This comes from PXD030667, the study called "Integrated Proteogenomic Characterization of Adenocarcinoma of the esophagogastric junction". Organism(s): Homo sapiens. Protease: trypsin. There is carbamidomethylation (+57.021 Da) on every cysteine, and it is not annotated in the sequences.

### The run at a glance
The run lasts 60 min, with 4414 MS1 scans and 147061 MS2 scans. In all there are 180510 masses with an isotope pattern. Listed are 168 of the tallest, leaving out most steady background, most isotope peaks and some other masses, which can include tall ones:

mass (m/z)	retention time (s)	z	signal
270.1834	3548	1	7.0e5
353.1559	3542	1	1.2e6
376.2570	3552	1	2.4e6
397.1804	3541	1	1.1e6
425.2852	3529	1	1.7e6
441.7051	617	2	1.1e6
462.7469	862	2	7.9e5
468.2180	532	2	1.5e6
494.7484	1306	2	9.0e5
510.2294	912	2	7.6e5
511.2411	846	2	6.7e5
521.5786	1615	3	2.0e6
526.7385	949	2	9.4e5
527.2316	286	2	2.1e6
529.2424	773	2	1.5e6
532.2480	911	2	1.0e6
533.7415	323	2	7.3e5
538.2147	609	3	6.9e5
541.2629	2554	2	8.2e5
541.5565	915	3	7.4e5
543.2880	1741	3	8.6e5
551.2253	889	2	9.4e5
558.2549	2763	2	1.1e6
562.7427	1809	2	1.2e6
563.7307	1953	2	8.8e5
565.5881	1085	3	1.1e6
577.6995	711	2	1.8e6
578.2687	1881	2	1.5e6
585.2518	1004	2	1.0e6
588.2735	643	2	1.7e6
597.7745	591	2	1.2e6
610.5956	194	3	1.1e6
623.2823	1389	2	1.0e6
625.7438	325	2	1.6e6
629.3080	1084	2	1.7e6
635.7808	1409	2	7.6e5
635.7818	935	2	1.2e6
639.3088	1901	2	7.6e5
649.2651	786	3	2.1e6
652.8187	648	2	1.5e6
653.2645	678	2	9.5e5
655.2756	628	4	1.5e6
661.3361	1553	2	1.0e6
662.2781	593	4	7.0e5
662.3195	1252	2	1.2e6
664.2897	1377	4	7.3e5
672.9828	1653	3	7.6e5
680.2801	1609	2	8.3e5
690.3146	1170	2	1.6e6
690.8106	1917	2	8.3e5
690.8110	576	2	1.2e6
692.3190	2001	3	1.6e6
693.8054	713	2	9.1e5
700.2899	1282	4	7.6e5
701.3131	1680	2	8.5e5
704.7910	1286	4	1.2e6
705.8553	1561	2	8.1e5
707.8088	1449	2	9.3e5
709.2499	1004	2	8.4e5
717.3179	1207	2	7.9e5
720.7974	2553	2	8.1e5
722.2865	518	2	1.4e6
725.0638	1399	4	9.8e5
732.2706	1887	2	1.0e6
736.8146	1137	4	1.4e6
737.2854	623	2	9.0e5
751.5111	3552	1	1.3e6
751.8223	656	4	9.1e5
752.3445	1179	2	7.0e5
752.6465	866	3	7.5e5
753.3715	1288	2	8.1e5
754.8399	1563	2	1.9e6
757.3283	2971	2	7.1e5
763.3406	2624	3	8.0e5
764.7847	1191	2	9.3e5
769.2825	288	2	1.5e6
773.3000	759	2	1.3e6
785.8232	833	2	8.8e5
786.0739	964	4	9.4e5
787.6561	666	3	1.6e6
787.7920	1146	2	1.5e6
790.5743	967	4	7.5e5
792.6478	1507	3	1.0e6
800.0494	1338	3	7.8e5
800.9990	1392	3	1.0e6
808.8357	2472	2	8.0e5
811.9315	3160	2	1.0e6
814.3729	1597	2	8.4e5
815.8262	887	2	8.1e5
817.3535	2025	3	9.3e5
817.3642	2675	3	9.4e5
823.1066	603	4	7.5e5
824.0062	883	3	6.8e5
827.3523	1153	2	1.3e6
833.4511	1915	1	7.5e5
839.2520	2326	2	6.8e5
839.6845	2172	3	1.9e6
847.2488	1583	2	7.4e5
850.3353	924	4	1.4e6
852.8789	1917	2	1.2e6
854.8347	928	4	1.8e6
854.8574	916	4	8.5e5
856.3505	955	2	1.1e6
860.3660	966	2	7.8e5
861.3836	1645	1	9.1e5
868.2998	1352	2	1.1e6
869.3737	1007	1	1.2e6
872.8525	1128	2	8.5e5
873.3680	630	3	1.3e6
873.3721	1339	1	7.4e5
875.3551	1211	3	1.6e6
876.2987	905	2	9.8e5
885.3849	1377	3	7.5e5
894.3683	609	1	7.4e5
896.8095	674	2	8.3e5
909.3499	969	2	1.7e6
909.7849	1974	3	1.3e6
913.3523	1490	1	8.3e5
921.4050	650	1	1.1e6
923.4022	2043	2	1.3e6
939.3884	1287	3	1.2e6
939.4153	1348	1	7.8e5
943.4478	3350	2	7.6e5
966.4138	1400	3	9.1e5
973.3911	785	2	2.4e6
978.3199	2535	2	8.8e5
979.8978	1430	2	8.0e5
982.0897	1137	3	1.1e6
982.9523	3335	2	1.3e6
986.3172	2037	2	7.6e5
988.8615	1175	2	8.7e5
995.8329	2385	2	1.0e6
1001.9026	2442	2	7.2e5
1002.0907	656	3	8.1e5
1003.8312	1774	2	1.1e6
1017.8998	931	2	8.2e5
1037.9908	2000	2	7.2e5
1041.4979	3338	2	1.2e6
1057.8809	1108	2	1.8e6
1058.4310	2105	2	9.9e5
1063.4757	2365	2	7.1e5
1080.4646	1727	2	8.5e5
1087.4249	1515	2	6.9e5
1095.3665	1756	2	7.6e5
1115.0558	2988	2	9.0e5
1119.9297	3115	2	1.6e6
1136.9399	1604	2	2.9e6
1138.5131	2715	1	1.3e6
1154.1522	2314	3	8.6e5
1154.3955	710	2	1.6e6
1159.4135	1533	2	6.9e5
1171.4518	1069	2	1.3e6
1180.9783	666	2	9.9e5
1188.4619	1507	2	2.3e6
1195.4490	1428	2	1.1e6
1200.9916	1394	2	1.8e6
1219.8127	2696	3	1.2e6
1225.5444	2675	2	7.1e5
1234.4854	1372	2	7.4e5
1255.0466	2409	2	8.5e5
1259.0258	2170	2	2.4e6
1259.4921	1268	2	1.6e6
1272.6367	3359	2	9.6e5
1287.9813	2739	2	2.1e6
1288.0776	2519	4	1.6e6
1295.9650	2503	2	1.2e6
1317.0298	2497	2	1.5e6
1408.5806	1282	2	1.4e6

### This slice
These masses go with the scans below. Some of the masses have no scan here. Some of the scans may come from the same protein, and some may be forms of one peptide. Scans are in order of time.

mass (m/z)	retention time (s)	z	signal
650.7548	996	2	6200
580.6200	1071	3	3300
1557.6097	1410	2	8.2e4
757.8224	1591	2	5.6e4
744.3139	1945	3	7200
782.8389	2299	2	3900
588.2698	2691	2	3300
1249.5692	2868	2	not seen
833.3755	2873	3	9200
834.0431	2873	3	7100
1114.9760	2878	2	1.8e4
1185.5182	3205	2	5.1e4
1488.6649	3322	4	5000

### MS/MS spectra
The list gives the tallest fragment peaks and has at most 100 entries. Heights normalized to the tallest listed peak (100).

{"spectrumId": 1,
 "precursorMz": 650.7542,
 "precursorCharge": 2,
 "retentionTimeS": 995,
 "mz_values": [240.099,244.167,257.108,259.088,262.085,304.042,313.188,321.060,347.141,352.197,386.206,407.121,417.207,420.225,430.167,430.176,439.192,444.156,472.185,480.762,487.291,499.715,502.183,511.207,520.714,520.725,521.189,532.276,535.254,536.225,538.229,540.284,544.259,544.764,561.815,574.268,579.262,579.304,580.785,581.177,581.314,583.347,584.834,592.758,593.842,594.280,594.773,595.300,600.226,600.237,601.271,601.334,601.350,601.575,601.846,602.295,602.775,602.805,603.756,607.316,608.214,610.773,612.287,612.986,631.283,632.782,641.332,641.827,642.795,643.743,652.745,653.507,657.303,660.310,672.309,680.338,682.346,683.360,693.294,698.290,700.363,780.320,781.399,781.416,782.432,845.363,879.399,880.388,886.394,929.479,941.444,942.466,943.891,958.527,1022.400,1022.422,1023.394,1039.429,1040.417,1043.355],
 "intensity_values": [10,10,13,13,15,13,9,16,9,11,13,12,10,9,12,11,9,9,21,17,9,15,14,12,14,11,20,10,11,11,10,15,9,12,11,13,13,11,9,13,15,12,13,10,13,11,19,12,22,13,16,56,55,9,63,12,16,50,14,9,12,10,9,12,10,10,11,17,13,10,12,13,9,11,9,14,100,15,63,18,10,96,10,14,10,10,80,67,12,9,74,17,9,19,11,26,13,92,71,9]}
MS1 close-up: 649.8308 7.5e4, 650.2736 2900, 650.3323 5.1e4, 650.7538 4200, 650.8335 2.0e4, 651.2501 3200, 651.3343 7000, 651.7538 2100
Marked peaks: y2 at 244.167, y6 at 693.294, y7 at 780.320, y8 at 879.399, y9 at 1039.429, y10(2+) at 600.237, b2 at 262.085, b4 at 521.189, b5 at 608.214, y3-98 at 313.188, y7-98 at 682.346, y8-98 at 781.416, y9-98 at 941.444, y9-17 at 1022.400, y9-18(2+) at 511.207, internal CVS at 347.141
Candidates, best first:
1. TCCVSPNAS[Phospho]PK (99%)
From: Cyclin-Y-like protein 1 (CCNYL1, Q8N7R7)

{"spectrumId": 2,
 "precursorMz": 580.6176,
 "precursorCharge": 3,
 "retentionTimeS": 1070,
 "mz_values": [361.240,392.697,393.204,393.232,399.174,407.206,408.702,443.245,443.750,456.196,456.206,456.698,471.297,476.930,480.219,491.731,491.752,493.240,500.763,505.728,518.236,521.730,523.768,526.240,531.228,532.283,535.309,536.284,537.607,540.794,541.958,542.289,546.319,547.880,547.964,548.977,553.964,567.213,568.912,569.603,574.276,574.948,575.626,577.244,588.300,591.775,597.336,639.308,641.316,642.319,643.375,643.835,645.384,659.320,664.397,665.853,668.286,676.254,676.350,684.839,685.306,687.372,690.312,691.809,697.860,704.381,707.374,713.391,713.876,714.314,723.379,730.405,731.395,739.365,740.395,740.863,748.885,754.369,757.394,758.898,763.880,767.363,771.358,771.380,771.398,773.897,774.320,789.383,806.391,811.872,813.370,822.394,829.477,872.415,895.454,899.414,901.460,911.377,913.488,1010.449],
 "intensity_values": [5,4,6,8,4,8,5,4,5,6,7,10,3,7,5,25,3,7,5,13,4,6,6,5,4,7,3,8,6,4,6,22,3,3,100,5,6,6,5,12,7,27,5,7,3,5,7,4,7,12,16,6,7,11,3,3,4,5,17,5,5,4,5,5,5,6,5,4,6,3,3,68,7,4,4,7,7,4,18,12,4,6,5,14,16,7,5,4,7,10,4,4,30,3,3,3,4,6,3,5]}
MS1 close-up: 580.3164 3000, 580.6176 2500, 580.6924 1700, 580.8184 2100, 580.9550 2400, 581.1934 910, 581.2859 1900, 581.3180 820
Marked peaks: y3 at 361.240, y5 at 546.319, y6 at 643.375, y7 at 730.405, y8 at 829.477, y10(2+) at 540.794, y11(2+) at 597.336, y12(2+) at 665.853, y14(2+) at 806.391, b6 at 774.320, b7 at 911.377, b7(2+) at 456.196, b8 at 1010.449, b8(2+) at 505.728, b12(2+) at 690.312, y4-18 at 471.297, y7-17 at 713.391, y10-17(2+) at 532.283, y13-18(2+) at 713.876, y14-98(2+) at 757.394, b6-98 at 676.350, b7-98(2+) at 407.206, b12-98(2+) at 641.316, b13-98(2+) at 697.860, prec-98(3+) at 547.964, prec-17(3+) at 574.948
Candidates, best first:
1. KS[Phospho]NHLNHVSPGQLTK (99%)
From: Cyclin-Y-like protein 1 (CCNYL1, Q8N7R7)

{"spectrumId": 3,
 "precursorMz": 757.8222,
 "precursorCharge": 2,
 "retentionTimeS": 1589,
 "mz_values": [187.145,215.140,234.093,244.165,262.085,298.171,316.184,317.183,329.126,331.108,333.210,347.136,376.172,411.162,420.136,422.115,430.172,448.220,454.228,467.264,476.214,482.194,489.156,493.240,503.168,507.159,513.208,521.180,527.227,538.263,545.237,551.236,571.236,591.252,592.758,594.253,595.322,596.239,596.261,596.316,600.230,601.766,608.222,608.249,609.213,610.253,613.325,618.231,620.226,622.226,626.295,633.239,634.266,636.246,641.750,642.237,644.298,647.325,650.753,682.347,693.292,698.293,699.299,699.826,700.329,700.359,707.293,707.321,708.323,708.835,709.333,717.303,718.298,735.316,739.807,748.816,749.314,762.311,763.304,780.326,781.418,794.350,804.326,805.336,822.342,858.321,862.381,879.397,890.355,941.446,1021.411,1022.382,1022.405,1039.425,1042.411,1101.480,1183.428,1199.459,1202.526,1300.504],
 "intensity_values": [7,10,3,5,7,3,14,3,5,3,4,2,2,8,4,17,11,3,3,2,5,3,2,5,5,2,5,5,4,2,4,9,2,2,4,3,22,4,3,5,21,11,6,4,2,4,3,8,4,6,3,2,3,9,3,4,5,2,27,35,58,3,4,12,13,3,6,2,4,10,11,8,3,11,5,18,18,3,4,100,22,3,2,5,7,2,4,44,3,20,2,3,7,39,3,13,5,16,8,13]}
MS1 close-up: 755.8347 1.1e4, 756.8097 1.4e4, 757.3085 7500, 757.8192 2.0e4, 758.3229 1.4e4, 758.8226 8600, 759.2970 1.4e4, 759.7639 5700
Compared with scan 1, the neutral mass is about 214.14 Da heavier. Shared peaks include that scan's y2, y6, y7, y8, y9 and y10(2+). Shifted by that mass: that scan's b2 to 476.214 (b4 here), b4 to 735.316 (b6 here), b5 to 822.342 (b7 here).
Marked peaks: y2 at 244.165, y3 at 411.162, y4 at 482.194, y5 at 596.239, y6 at 693.292, y7 at 780.326, y8 at 879.397, y9 at 1039.425, y10 at 1199.459, y10(2+) at 600.230, y11 at 1300.504, y11(2+) at 650.753, y12(2+) at 707.293, b2 at 215.140, b3 at 316.184, b4 at 476.214, b5 at 636.246, b6 at 735.316, b7 at 822.342, y6-98 at 595.322, y7-98 at 682.347, y7-18 at 762.311, y7-17 at 763.304, y8-98 at 781.418, y8-17 at 862.381, y9-98 at 941.446, y9-18 at 1021.411, y9-17 at 1022.405, y10-98 at 1101.480, y10-98(2+) at 551.236, y11-98 at 1202.526, y11-98(2+) at 601.766, y11-18(2+) at 641.750, y11-17(2+) at 642.237, y12-18(2+) at 698.293, b3-18 at 298.171, b5-18 at 618.231, b6-18 at 717.303, b7-18 at 804.326, a2 at 187.145, a4 at 448.220, a5 at 608.249, a6 at 707.321, a7 at 794.350, prec-98(2+) at 708.835, prec-18(2+) at 748.816, prec-17(2+) at 749.314, internal TC at 262.085, internal CVS-18 at 329.126, internal CVS at 347.136, internal CCV at 420.136, internal TCC at 422.115, internal TCCV at 521.180, prec-98(2+) iso1 at 709.333
Candidates, best first:
1. TLTCCVSPNAS[Phospho]PK (99%)
From: Cyclin-Y-like protein 1 (CCNYL1, Q8N7R7)

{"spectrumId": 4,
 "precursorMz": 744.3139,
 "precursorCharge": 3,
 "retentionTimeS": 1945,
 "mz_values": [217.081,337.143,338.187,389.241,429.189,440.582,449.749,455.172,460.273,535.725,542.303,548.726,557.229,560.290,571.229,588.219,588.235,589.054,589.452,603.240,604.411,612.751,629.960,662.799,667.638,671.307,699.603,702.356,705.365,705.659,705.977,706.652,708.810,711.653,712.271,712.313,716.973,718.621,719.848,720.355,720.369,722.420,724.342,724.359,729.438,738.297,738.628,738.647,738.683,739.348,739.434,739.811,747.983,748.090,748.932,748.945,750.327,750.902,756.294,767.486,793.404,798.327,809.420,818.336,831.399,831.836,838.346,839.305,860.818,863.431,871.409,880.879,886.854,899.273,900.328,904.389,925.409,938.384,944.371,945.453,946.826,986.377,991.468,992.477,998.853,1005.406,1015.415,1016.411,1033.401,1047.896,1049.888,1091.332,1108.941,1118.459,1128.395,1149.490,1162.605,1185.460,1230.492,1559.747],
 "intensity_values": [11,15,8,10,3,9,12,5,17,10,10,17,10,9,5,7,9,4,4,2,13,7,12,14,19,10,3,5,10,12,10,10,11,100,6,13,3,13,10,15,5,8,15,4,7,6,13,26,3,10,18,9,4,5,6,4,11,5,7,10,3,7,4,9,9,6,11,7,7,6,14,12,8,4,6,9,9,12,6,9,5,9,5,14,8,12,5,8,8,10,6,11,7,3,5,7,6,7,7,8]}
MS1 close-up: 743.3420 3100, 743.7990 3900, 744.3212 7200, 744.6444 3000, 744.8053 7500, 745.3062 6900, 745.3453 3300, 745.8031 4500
Marked peaks: y3 at 389.241, y4 at 460.273, y6 at 720.355, y9 at 991.468, y10(2+) at 560.290, y18(3+) at 705.977, b5 at 588.219, b13(2+) at 756.294, b17(2+) at 986.377, y6-18 at 702.356, b7-18 at 798.327, b12-17(2+) at 712.271, prec-98(3+) at 711.653, prec-18(3+) at 738.297, prec-17(3+) at 738.647, prec-18(3+) iso1 at 738.628
Candidates, best first:
1. DDNKDIDS[Phospho]EKEAAMEAEIK (90%)
From: Transcription elongation regulator 1 (TCERG1, O14776)

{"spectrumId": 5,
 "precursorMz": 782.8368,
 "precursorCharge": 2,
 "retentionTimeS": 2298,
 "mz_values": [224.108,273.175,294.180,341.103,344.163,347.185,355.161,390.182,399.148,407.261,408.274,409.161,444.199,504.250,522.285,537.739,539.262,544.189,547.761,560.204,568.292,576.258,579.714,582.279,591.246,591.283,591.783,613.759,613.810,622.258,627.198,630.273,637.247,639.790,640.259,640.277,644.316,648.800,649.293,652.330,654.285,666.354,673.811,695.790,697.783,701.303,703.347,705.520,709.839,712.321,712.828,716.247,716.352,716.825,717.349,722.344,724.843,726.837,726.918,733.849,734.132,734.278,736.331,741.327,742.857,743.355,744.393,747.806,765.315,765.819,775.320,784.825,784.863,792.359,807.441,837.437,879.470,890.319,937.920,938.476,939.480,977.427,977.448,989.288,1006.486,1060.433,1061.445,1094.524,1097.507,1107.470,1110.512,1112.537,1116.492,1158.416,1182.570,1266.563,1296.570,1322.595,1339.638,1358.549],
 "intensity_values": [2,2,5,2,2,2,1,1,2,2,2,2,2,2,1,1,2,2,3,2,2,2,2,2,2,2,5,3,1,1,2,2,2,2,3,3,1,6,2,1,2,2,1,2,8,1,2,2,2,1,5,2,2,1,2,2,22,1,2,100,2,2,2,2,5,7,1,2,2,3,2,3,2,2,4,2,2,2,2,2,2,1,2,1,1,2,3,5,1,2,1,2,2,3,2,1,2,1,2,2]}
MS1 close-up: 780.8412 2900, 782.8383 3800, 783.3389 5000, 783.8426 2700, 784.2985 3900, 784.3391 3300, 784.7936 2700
Marked peaks: y2 at 294.180, y3 at 407.261, y4 at 522.285, y6 at 807.441, y7 at 938.476, y10(2+) at 640.277, y11(2+) at 697.783, b6 at 627.198, b10 at 1158.416, b10(2+) at 579.714, y8-98(2+) at 504.250, y9-98 at 1094.524, y9-98(2+) at 547.761, y10-98(2+) at 591.283, y11-98 at 1296.570, y11-98(2+) at 648.800, b4-18 at 355.161, b10-98 at 1060.433, prec-98(2+) at 733.849, y7 iso1 at 939.480
Candidates, best first:
1. AVDSSS[Phospho]MREDLFK (55%)
2. AVDS[Phospho]SSMREDLFK (40%)
Positional isomers that this scan does not fully resolve.
From: Transcription elongation regulator 1 (TCERG1, O14776)

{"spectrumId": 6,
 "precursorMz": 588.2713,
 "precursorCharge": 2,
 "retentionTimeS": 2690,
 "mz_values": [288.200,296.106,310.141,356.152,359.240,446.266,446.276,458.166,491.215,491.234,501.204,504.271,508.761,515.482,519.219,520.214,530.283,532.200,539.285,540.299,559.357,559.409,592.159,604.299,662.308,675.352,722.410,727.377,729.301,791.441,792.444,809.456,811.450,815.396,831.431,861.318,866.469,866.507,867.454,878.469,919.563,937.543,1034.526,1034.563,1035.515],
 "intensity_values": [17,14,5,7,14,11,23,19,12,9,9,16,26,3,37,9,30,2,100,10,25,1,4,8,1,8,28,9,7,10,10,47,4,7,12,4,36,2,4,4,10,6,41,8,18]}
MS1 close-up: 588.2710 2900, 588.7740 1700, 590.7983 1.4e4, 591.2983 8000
Marked peaks: y2 at 288.200, y3 at 359.240, y4 at 446.276, y5 at 559.357, y6 at 722.410, y7 at 809.456, y8 at 866.469, y7-18 at 791.441, b5-98 at 356.152, b6-98 at 519.219, prec-98(2+) at 539.285
Candidates, best first:
1. AS[Phospho]AGSYISALR (99%)
From: Proteasome subunit beta type-8 (PSMB8, P28062)

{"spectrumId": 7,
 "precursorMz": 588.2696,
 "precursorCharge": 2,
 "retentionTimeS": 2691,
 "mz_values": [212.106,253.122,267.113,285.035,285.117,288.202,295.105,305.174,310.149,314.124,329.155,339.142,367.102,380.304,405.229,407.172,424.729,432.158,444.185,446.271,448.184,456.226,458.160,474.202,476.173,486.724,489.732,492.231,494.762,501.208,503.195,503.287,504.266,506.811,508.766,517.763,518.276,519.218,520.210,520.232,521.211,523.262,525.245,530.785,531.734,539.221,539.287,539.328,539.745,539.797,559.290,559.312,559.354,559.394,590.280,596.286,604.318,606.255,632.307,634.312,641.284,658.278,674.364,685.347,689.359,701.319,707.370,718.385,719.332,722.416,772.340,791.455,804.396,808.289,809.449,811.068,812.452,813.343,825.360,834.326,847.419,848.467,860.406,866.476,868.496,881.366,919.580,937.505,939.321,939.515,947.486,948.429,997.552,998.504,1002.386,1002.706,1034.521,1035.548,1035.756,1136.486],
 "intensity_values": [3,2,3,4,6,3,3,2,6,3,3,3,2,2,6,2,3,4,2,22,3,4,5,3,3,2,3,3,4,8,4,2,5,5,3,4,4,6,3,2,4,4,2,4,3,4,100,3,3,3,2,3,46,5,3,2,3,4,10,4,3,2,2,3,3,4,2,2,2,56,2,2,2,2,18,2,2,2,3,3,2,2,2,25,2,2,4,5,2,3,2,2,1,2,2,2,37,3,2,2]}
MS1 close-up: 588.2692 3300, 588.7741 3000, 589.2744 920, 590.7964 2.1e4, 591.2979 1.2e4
The same precursor as scan 6 and at about the same time. Shared peaks include that scan's y2, y4, y5, y6, y7 and y8.
Marked peaks: y2 at 288.202, y4 at 446.271, y5 at 559.354, y6 at 722.416, y7 at 809.449, y7(2+) at 405.229, y8 at 866.476, y9 at 937.505, b4 at 367.102, y8-18 at 848.467, y8-18(2+) at 424.729, b3-98 at 212.106, b6-98 at 519.218, b7-98 at 632.307, b8-98 at 719.332, prec-98(2+) at 539.287
Candidates, best first:
1. AS[Phospho]AGSYISALR (99%)
From: Proteasome subunit beta type-8 (PSMB8, P28062)

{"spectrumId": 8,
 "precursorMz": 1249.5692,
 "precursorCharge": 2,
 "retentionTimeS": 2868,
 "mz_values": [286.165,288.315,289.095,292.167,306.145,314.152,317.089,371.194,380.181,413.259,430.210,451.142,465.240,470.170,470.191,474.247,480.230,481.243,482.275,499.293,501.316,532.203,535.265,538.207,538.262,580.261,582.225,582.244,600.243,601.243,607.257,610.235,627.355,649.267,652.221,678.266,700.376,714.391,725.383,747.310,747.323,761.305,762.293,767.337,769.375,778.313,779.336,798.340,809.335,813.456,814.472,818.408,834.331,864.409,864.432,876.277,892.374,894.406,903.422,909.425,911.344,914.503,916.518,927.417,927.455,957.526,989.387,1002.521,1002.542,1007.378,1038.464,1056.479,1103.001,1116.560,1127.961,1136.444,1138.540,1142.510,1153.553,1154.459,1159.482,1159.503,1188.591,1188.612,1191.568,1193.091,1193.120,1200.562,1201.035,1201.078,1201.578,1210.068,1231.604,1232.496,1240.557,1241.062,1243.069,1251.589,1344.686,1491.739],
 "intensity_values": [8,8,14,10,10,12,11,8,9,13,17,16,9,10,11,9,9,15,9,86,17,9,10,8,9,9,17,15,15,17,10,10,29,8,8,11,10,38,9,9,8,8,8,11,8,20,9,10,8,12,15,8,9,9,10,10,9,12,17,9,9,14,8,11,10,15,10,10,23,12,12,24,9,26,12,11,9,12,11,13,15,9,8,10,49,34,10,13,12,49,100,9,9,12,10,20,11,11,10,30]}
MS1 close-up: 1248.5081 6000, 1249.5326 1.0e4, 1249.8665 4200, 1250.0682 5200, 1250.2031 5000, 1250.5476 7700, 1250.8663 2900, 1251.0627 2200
Marked peaks: y4 at 499.293, y5 at 627.355, y6 at 714.391, y7 at 813.456, y8 at 914.503, y10 at 1116.560, y11 at 1231.604, y12 at 1344.686, y13 at 1491.739, b2 at 292.167, b8 at 1007.378, b9 at 1154.459, y4-17 at 482.275, b8-98 at 909.425, b8-18 at 989.387, b9-98 at 1056.479, b9-18 at 1136.444, b14-18(2+) at 834.331, prec-98(2+) at 1200.562, prec-18(2+) at 1240.557, prec-17(2+) at 1241.062
Candidates, best first:
1. KYS[Phospho]SCSTIFLDDSTVSQPNLR (35%)
2. KYSS[Phospho]CSTIFLDDSTVSQPNLR (30%)
3. KYSSCS[Phospho]TIFLDDSTVSQPNLR (25%)
Positional isomers that this scan does not fully resolve.
From: Cyclin-Y-like protein 1 (CCNYL1, Q8N7R7)

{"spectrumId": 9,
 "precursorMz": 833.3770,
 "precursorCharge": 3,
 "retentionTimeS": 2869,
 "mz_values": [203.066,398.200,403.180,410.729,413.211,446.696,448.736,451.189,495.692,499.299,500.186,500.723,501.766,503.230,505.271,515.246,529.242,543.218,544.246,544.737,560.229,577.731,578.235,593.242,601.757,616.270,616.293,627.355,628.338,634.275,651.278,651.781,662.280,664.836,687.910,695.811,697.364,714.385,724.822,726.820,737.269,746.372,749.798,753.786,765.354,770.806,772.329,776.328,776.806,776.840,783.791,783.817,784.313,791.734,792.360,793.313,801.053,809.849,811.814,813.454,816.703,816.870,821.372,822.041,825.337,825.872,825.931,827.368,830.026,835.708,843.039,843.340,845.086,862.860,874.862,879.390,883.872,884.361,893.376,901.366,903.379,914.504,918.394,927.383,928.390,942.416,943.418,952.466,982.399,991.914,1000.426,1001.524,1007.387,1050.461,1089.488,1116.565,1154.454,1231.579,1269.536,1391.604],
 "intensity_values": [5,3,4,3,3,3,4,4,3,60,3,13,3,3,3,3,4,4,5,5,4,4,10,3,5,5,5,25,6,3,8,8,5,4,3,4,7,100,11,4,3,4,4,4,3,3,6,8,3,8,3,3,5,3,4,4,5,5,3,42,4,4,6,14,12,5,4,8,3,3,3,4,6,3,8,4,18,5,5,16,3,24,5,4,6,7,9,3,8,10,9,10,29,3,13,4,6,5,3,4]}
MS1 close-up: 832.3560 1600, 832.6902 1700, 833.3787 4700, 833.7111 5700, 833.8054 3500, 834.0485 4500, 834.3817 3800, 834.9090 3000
Marked peaks: y4 at 499.299, y5 at 627.355, y6 at 714.385, y7 at 813.454, y8 at 914.504, y9 at 1001.524, y10 at 1116.565, y11 at 1231.579, y11(2+) at 616.293, y13(2+) at 746.372, b8 at 1007.387, b9 at 1154.454, b9(2+) at 577.731, b10(2+) at 634.275, b14(2+) at 843.340, b17(2+) at 1000.426, y6-17 at 697.364, b8-17(2+) at 495.692, b13-18(2+) at 783.817, b13-17(2+) at 784.313, b15-18(2+) at 883.872, b15-17(2+) at 884.361, b16-18(2+) at 927.383, b17-17(2+) at 991.914, prec-18(3+) at 827.368, internal DS at 203.066, internal DSTV at 403.180
Candidates, best first:
1. KY[Phospho]SSCSTIFLDDSTVSQPNLR (85%)
2. KYSSCS[Phospho]TIFLDDSTVSQPNLR (5%)
Positional isomers that this scan does not fully resolve.
From: Cyclin-Y-like protein 1 (CCNYL1, Q8N7R7)

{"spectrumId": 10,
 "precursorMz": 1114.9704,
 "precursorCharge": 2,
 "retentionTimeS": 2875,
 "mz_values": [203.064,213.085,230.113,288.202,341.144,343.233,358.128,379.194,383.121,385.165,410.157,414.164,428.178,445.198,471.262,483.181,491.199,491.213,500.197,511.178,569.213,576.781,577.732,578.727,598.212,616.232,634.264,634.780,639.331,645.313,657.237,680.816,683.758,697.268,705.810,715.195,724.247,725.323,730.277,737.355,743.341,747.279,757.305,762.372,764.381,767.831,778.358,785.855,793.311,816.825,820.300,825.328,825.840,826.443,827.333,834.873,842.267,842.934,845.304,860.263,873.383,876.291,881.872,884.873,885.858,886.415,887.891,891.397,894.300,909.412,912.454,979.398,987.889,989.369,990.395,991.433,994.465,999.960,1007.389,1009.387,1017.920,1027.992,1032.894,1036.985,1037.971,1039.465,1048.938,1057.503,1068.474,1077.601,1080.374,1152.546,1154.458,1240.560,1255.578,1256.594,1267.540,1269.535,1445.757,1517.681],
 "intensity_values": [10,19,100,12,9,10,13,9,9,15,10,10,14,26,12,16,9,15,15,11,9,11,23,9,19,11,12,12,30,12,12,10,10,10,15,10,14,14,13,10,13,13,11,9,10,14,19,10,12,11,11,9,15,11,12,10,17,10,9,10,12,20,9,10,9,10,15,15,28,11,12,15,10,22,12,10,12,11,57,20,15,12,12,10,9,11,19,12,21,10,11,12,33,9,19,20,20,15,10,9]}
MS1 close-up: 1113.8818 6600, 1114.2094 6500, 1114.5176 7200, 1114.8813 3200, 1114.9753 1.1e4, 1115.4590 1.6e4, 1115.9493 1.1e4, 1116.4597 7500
Compared with scan 9, this peptide measures about 269.18 Da lighter. The peaks in common include scan 9's b8, b9, b9(2+) and b10(2+). Shifted by that mass: that scan's y4 to 230.113 (y2 here), y6 to 445.198 (y4 here), y8 to 645.313 (y6 here).
Marked peaks: y2 at 230.113, y4 at 445.198, y6 at 645.313, b3 at 379.194, b7 at 894.300, b8 at 1007.389, b9 at 1154.458, b9(2+) at 577.732, b10 at 1267.540, b10(2+) at 634.264, b18(2+) at 1048.938, y2-17 at 213.085, y3-17 at 341.144, y4-17 at 428.178, b7-18 at 876.291, b8-98 at 909.412, b8-18 at 989.369, b9-17(2+) at 569.213, b17-18(2+) at 991.433, b18-98(2+) at 999.960, internal FLDD at 491.213
Candidates, best first:
1. KYSS[Phospho]CSTIFLDDSTVSQPN (65%)
2. KYSSCS[Phospho]TIFLDDSTVSQPN (20%)
3. KY[Phospho]SSCSTIFLDDSTVSQPN (5%)
4. KYS[Phospho]SCSTIFLDDSTVSQPN (5%)
Positional isomers that this scan does not fully resolve.
From: Cyclin-Y-like protein 1 (CCNYL1, Q8N7R7) (or a close relative)

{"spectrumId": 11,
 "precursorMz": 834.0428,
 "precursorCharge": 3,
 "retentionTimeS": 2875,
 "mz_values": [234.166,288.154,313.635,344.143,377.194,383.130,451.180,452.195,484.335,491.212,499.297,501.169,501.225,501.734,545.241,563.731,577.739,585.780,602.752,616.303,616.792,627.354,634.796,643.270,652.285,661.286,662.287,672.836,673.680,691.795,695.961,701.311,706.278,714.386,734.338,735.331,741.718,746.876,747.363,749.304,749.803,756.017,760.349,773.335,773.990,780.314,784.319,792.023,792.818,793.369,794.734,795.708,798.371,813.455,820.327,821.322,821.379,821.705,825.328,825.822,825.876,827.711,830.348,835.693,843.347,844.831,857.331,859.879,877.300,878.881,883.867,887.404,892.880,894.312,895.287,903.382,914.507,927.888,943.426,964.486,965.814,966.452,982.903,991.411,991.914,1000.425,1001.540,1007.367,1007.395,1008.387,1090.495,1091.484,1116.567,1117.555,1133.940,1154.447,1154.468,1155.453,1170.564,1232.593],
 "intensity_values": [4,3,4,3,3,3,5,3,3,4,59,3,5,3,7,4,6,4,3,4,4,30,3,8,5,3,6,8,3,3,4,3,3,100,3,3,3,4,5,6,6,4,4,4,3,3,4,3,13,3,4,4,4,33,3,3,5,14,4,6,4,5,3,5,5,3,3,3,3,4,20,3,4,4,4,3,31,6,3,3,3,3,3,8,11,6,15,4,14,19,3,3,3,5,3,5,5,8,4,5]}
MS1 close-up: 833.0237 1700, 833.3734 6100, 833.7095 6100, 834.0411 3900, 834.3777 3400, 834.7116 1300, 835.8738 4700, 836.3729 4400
Marked peaks: y4 at 499.297, y5 at 627.354, y6 at 714.386, y7 at 813.455, y8 at 914.507, y9 at 1001.540, y10 at 1116.567, y11(2+) at 616.303, y12(2+) at 672.836, b7 at 894.312, b8 at 1007.395, b9 at 1154.468, b9(2+) at 577.739, b11(2+) at 691.795, b12(2+) at 749.304, b13(2+) at 792.818, b14(2+) at 843.347, b15(2+) at 892.880, b17(2+) at 1000.425, b13-17(2+) at 784.319, b15-18(2+) at 883.867, b16-17(2+) at 927.888, b17-18(2+) at 991.411, b17-17(2+) at 991.914, a2 at 344.143, prec-17(3+) at 827.711, internal STV at 288.154, internal FLDD at 491.212, b12(2+) iso1 at 749.803
Candidates, best first:
1. KY[Phospho]SSCSTIFLDDSTVSQPNLR at M+2 (80%)
2. KYSSCS[Phospho]TIFLDDSTVSQPNLR at M+2 (5%)
Positional isomers that this scan does not fully resolve.
From: Cyclin-Y-like protein 1 (CCNYL1, Q8N7R7)

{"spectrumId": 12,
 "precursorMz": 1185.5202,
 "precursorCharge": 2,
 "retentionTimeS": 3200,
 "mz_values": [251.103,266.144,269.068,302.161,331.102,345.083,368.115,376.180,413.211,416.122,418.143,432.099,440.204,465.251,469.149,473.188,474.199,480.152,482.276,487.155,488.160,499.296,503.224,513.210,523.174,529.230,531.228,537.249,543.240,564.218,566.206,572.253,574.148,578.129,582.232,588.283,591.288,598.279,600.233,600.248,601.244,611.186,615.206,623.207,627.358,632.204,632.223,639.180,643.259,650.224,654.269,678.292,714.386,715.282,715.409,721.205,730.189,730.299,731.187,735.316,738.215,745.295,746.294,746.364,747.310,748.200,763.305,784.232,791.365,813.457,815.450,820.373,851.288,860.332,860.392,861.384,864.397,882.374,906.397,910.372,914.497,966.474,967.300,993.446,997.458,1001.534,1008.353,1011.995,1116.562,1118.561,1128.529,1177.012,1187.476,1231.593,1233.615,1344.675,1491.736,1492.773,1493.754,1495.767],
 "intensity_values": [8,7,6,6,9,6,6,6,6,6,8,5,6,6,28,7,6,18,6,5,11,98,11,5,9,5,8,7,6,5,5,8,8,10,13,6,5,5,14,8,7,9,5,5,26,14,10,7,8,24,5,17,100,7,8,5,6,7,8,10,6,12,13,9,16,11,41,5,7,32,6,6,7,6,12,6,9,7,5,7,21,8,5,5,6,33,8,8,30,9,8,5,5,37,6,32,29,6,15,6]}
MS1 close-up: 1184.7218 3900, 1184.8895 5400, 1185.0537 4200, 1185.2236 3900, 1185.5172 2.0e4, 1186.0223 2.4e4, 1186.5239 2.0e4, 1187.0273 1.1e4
Against scan 9, this peptide measures about 128.08 Da lighter. Shared peaks include that scan's y5, y6, y7, y8, y9, y10, y11 and y13(2+).
Marked peaks: y4 at 499.296, y5 at 627.358, y6 at 714.386, y7 at 813.457, y8 at 914.497, y9 at 1001.534, y10 at 1116.562, y11 at 1231.593, y12 at 1344.675, y13 at 1491.736, y13(2+) at 746.364, b2 at 251.103, b4 at 578.129, y4-17 at 482.276, b4-98 at 480.152, b6-18 at 748.200, b8-18 at 1008.353, prec-17(2+) at 1177.012
Candidates, best first:
1. YSS[Phospho]CSTIFLDDSTVSQPNLR (75%)
2. YS[Phospho]SCSTIFLDDSTVSQPNLR (10%)
3. YSSCS[Phospho]TIFLDDSTVSQPNLR (10%)
Positional isomers that this scan does not fully resolve.
From: Cyclin-Y-like protein 1 (CCNYL1, Q8N7R7)

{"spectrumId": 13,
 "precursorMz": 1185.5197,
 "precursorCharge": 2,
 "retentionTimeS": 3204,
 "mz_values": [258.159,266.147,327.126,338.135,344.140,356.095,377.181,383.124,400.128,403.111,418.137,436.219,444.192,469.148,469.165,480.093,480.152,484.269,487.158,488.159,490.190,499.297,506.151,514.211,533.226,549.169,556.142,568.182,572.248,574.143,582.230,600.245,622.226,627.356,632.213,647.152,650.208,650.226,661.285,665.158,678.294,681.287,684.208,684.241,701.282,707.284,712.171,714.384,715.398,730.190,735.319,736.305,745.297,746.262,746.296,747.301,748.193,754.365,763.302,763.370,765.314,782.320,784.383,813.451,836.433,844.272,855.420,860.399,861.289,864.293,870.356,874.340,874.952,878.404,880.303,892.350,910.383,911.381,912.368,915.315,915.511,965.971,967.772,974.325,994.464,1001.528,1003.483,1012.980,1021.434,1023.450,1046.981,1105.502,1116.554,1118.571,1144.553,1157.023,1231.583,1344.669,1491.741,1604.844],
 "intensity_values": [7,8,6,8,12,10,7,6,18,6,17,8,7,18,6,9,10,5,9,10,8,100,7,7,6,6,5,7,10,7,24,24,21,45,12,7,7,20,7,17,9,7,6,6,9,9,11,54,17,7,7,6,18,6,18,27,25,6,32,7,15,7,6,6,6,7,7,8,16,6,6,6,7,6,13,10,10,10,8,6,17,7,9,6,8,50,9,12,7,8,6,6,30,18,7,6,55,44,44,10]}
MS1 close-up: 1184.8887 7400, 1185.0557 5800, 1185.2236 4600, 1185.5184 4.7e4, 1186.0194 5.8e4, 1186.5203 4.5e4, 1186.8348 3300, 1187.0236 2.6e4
Marked peaks: y4 at 499.297, y5 at 627.356, y6 at 714.384, y7 at 813.451, y9 at 1001.528, y10 at 1116.554, y11 at 1231.583, y12 at 1344.669, y13 at 1491.741, y14 at 1604.844, b3 at 338.135, b5 at 665.158, b4-18 at 480.152, b5-18 at 647.152, b6-18 at 748.193, b7-18 at 861.289
Candidates, best first:
1. YSSCS[Phospho]TIFLDDSTVSQPNLR (45%)
2. YSS[Phospho]CSTIFLDDSTVSQPNLR (30%)
3. YS[Phospho]SCSTIFLDDSTVSQPNLR (25%)
Positional isomers that this scan does not fully resolve.
From: Cyclin-Y-like protein 1 (CCNYL1, Q8N7R7)

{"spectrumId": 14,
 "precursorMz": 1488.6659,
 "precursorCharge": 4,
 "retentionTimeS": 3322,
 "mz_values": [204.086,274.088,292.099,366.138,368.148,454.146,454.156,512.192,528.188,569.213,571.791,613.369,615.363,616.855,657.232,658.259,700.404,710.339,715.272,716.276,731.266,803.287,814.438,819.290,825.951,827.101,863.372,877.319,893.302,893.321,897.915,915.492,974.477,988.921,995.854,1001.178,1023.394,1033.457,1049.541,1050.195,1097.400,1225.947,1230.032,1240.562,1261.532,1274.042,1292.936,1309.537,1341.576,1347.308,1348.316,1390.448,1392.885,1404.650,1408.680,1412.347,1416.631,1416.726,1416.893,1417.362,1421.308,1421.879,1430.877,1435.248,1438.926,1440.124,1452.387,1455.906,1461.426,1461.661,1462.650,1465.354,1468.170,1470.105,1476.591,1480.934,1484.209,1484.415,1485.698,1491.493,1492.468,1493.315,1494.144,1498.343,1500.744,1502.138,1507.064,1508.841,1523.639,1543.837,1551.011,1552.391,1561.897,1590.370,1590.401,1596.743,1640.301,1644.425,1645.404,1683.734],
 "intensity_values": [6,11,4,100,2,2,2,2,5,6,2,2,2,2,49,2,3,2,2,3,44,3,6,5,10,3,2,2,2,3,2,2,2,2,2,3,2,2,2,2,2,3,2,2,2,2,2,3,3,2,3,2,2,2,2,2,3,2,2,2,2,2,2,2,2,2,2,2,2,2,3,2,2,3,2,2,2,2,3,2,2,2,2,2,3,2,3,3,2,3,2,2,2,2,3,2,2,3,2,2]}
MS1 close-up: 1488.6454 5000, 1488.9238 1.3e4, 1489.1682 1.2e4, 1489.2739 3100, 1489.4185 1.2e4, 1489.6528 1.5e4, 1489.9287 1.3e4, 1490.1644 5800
Marked peaks: no ion series assigned
Candidates, best first: not identified

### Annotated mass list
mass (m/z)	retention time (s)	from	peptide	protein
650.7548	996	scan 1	TCCVSPNAS[Phospho]PK	CCNYL1
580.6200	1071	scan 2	KS[Phospho]NHLNHVSPGQLTK	CCNYL1
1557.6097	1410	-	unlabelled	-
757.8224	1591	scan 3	TLTCCVSPNAS[Phospho]PK	CCNYL1
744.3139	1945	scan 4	DDNKDIDS[Phospho]EKEAAMEAEIK	TCERG1
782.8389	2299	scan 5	AVDSSS[Phospho]MREDLFK (site uncertain)	TCERG1
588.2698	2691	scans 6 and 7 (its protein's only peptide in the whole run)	AS[Phospho]AGSYISALR	PSMB8 (rests on one peptide)
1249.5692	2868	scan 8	KYS[Phospho]SCSTIFLDDSTVSQPNLR (site uncertain)	CCNYL1
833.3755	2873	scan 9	KY[Phospho]SSCSTIFLDDSTVSQPNLR (site uncertain)	CCNYL1
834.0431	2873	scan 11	KY[Phospho]SSCSTIFLDDSTVSQPNLR at M+2 (site uncertain)	CCNYL1
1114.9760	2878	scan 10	KYSS[Phospho]CSTIFLDDSTVSQPN (site uncertain)	CCNYL1 (or a close relative)
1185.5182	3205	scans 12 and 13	YSS[Phospho]CSTIFLDDSTVSQPNLR (site uncertain)	CCNYL1
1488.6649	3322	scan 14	unlabelled	-

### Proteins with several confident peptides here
- Scans 1, 2, 3, 8, 9, 10, 11, 12 and 13: 6 peptides of Cyclin-Y-like protein 1 (CCNYL1, Q8N7R7). These scans cover residues 4-16 and 104-139 of its 359 residues. 1 of the peptides could also come from a close relative.
- Scans 4 and 5: 2 peptides of Transcription elongation regulator 1 (TCERG1, O14776). These scans cover residues 631-649 and 829-841 of its 1098 residues.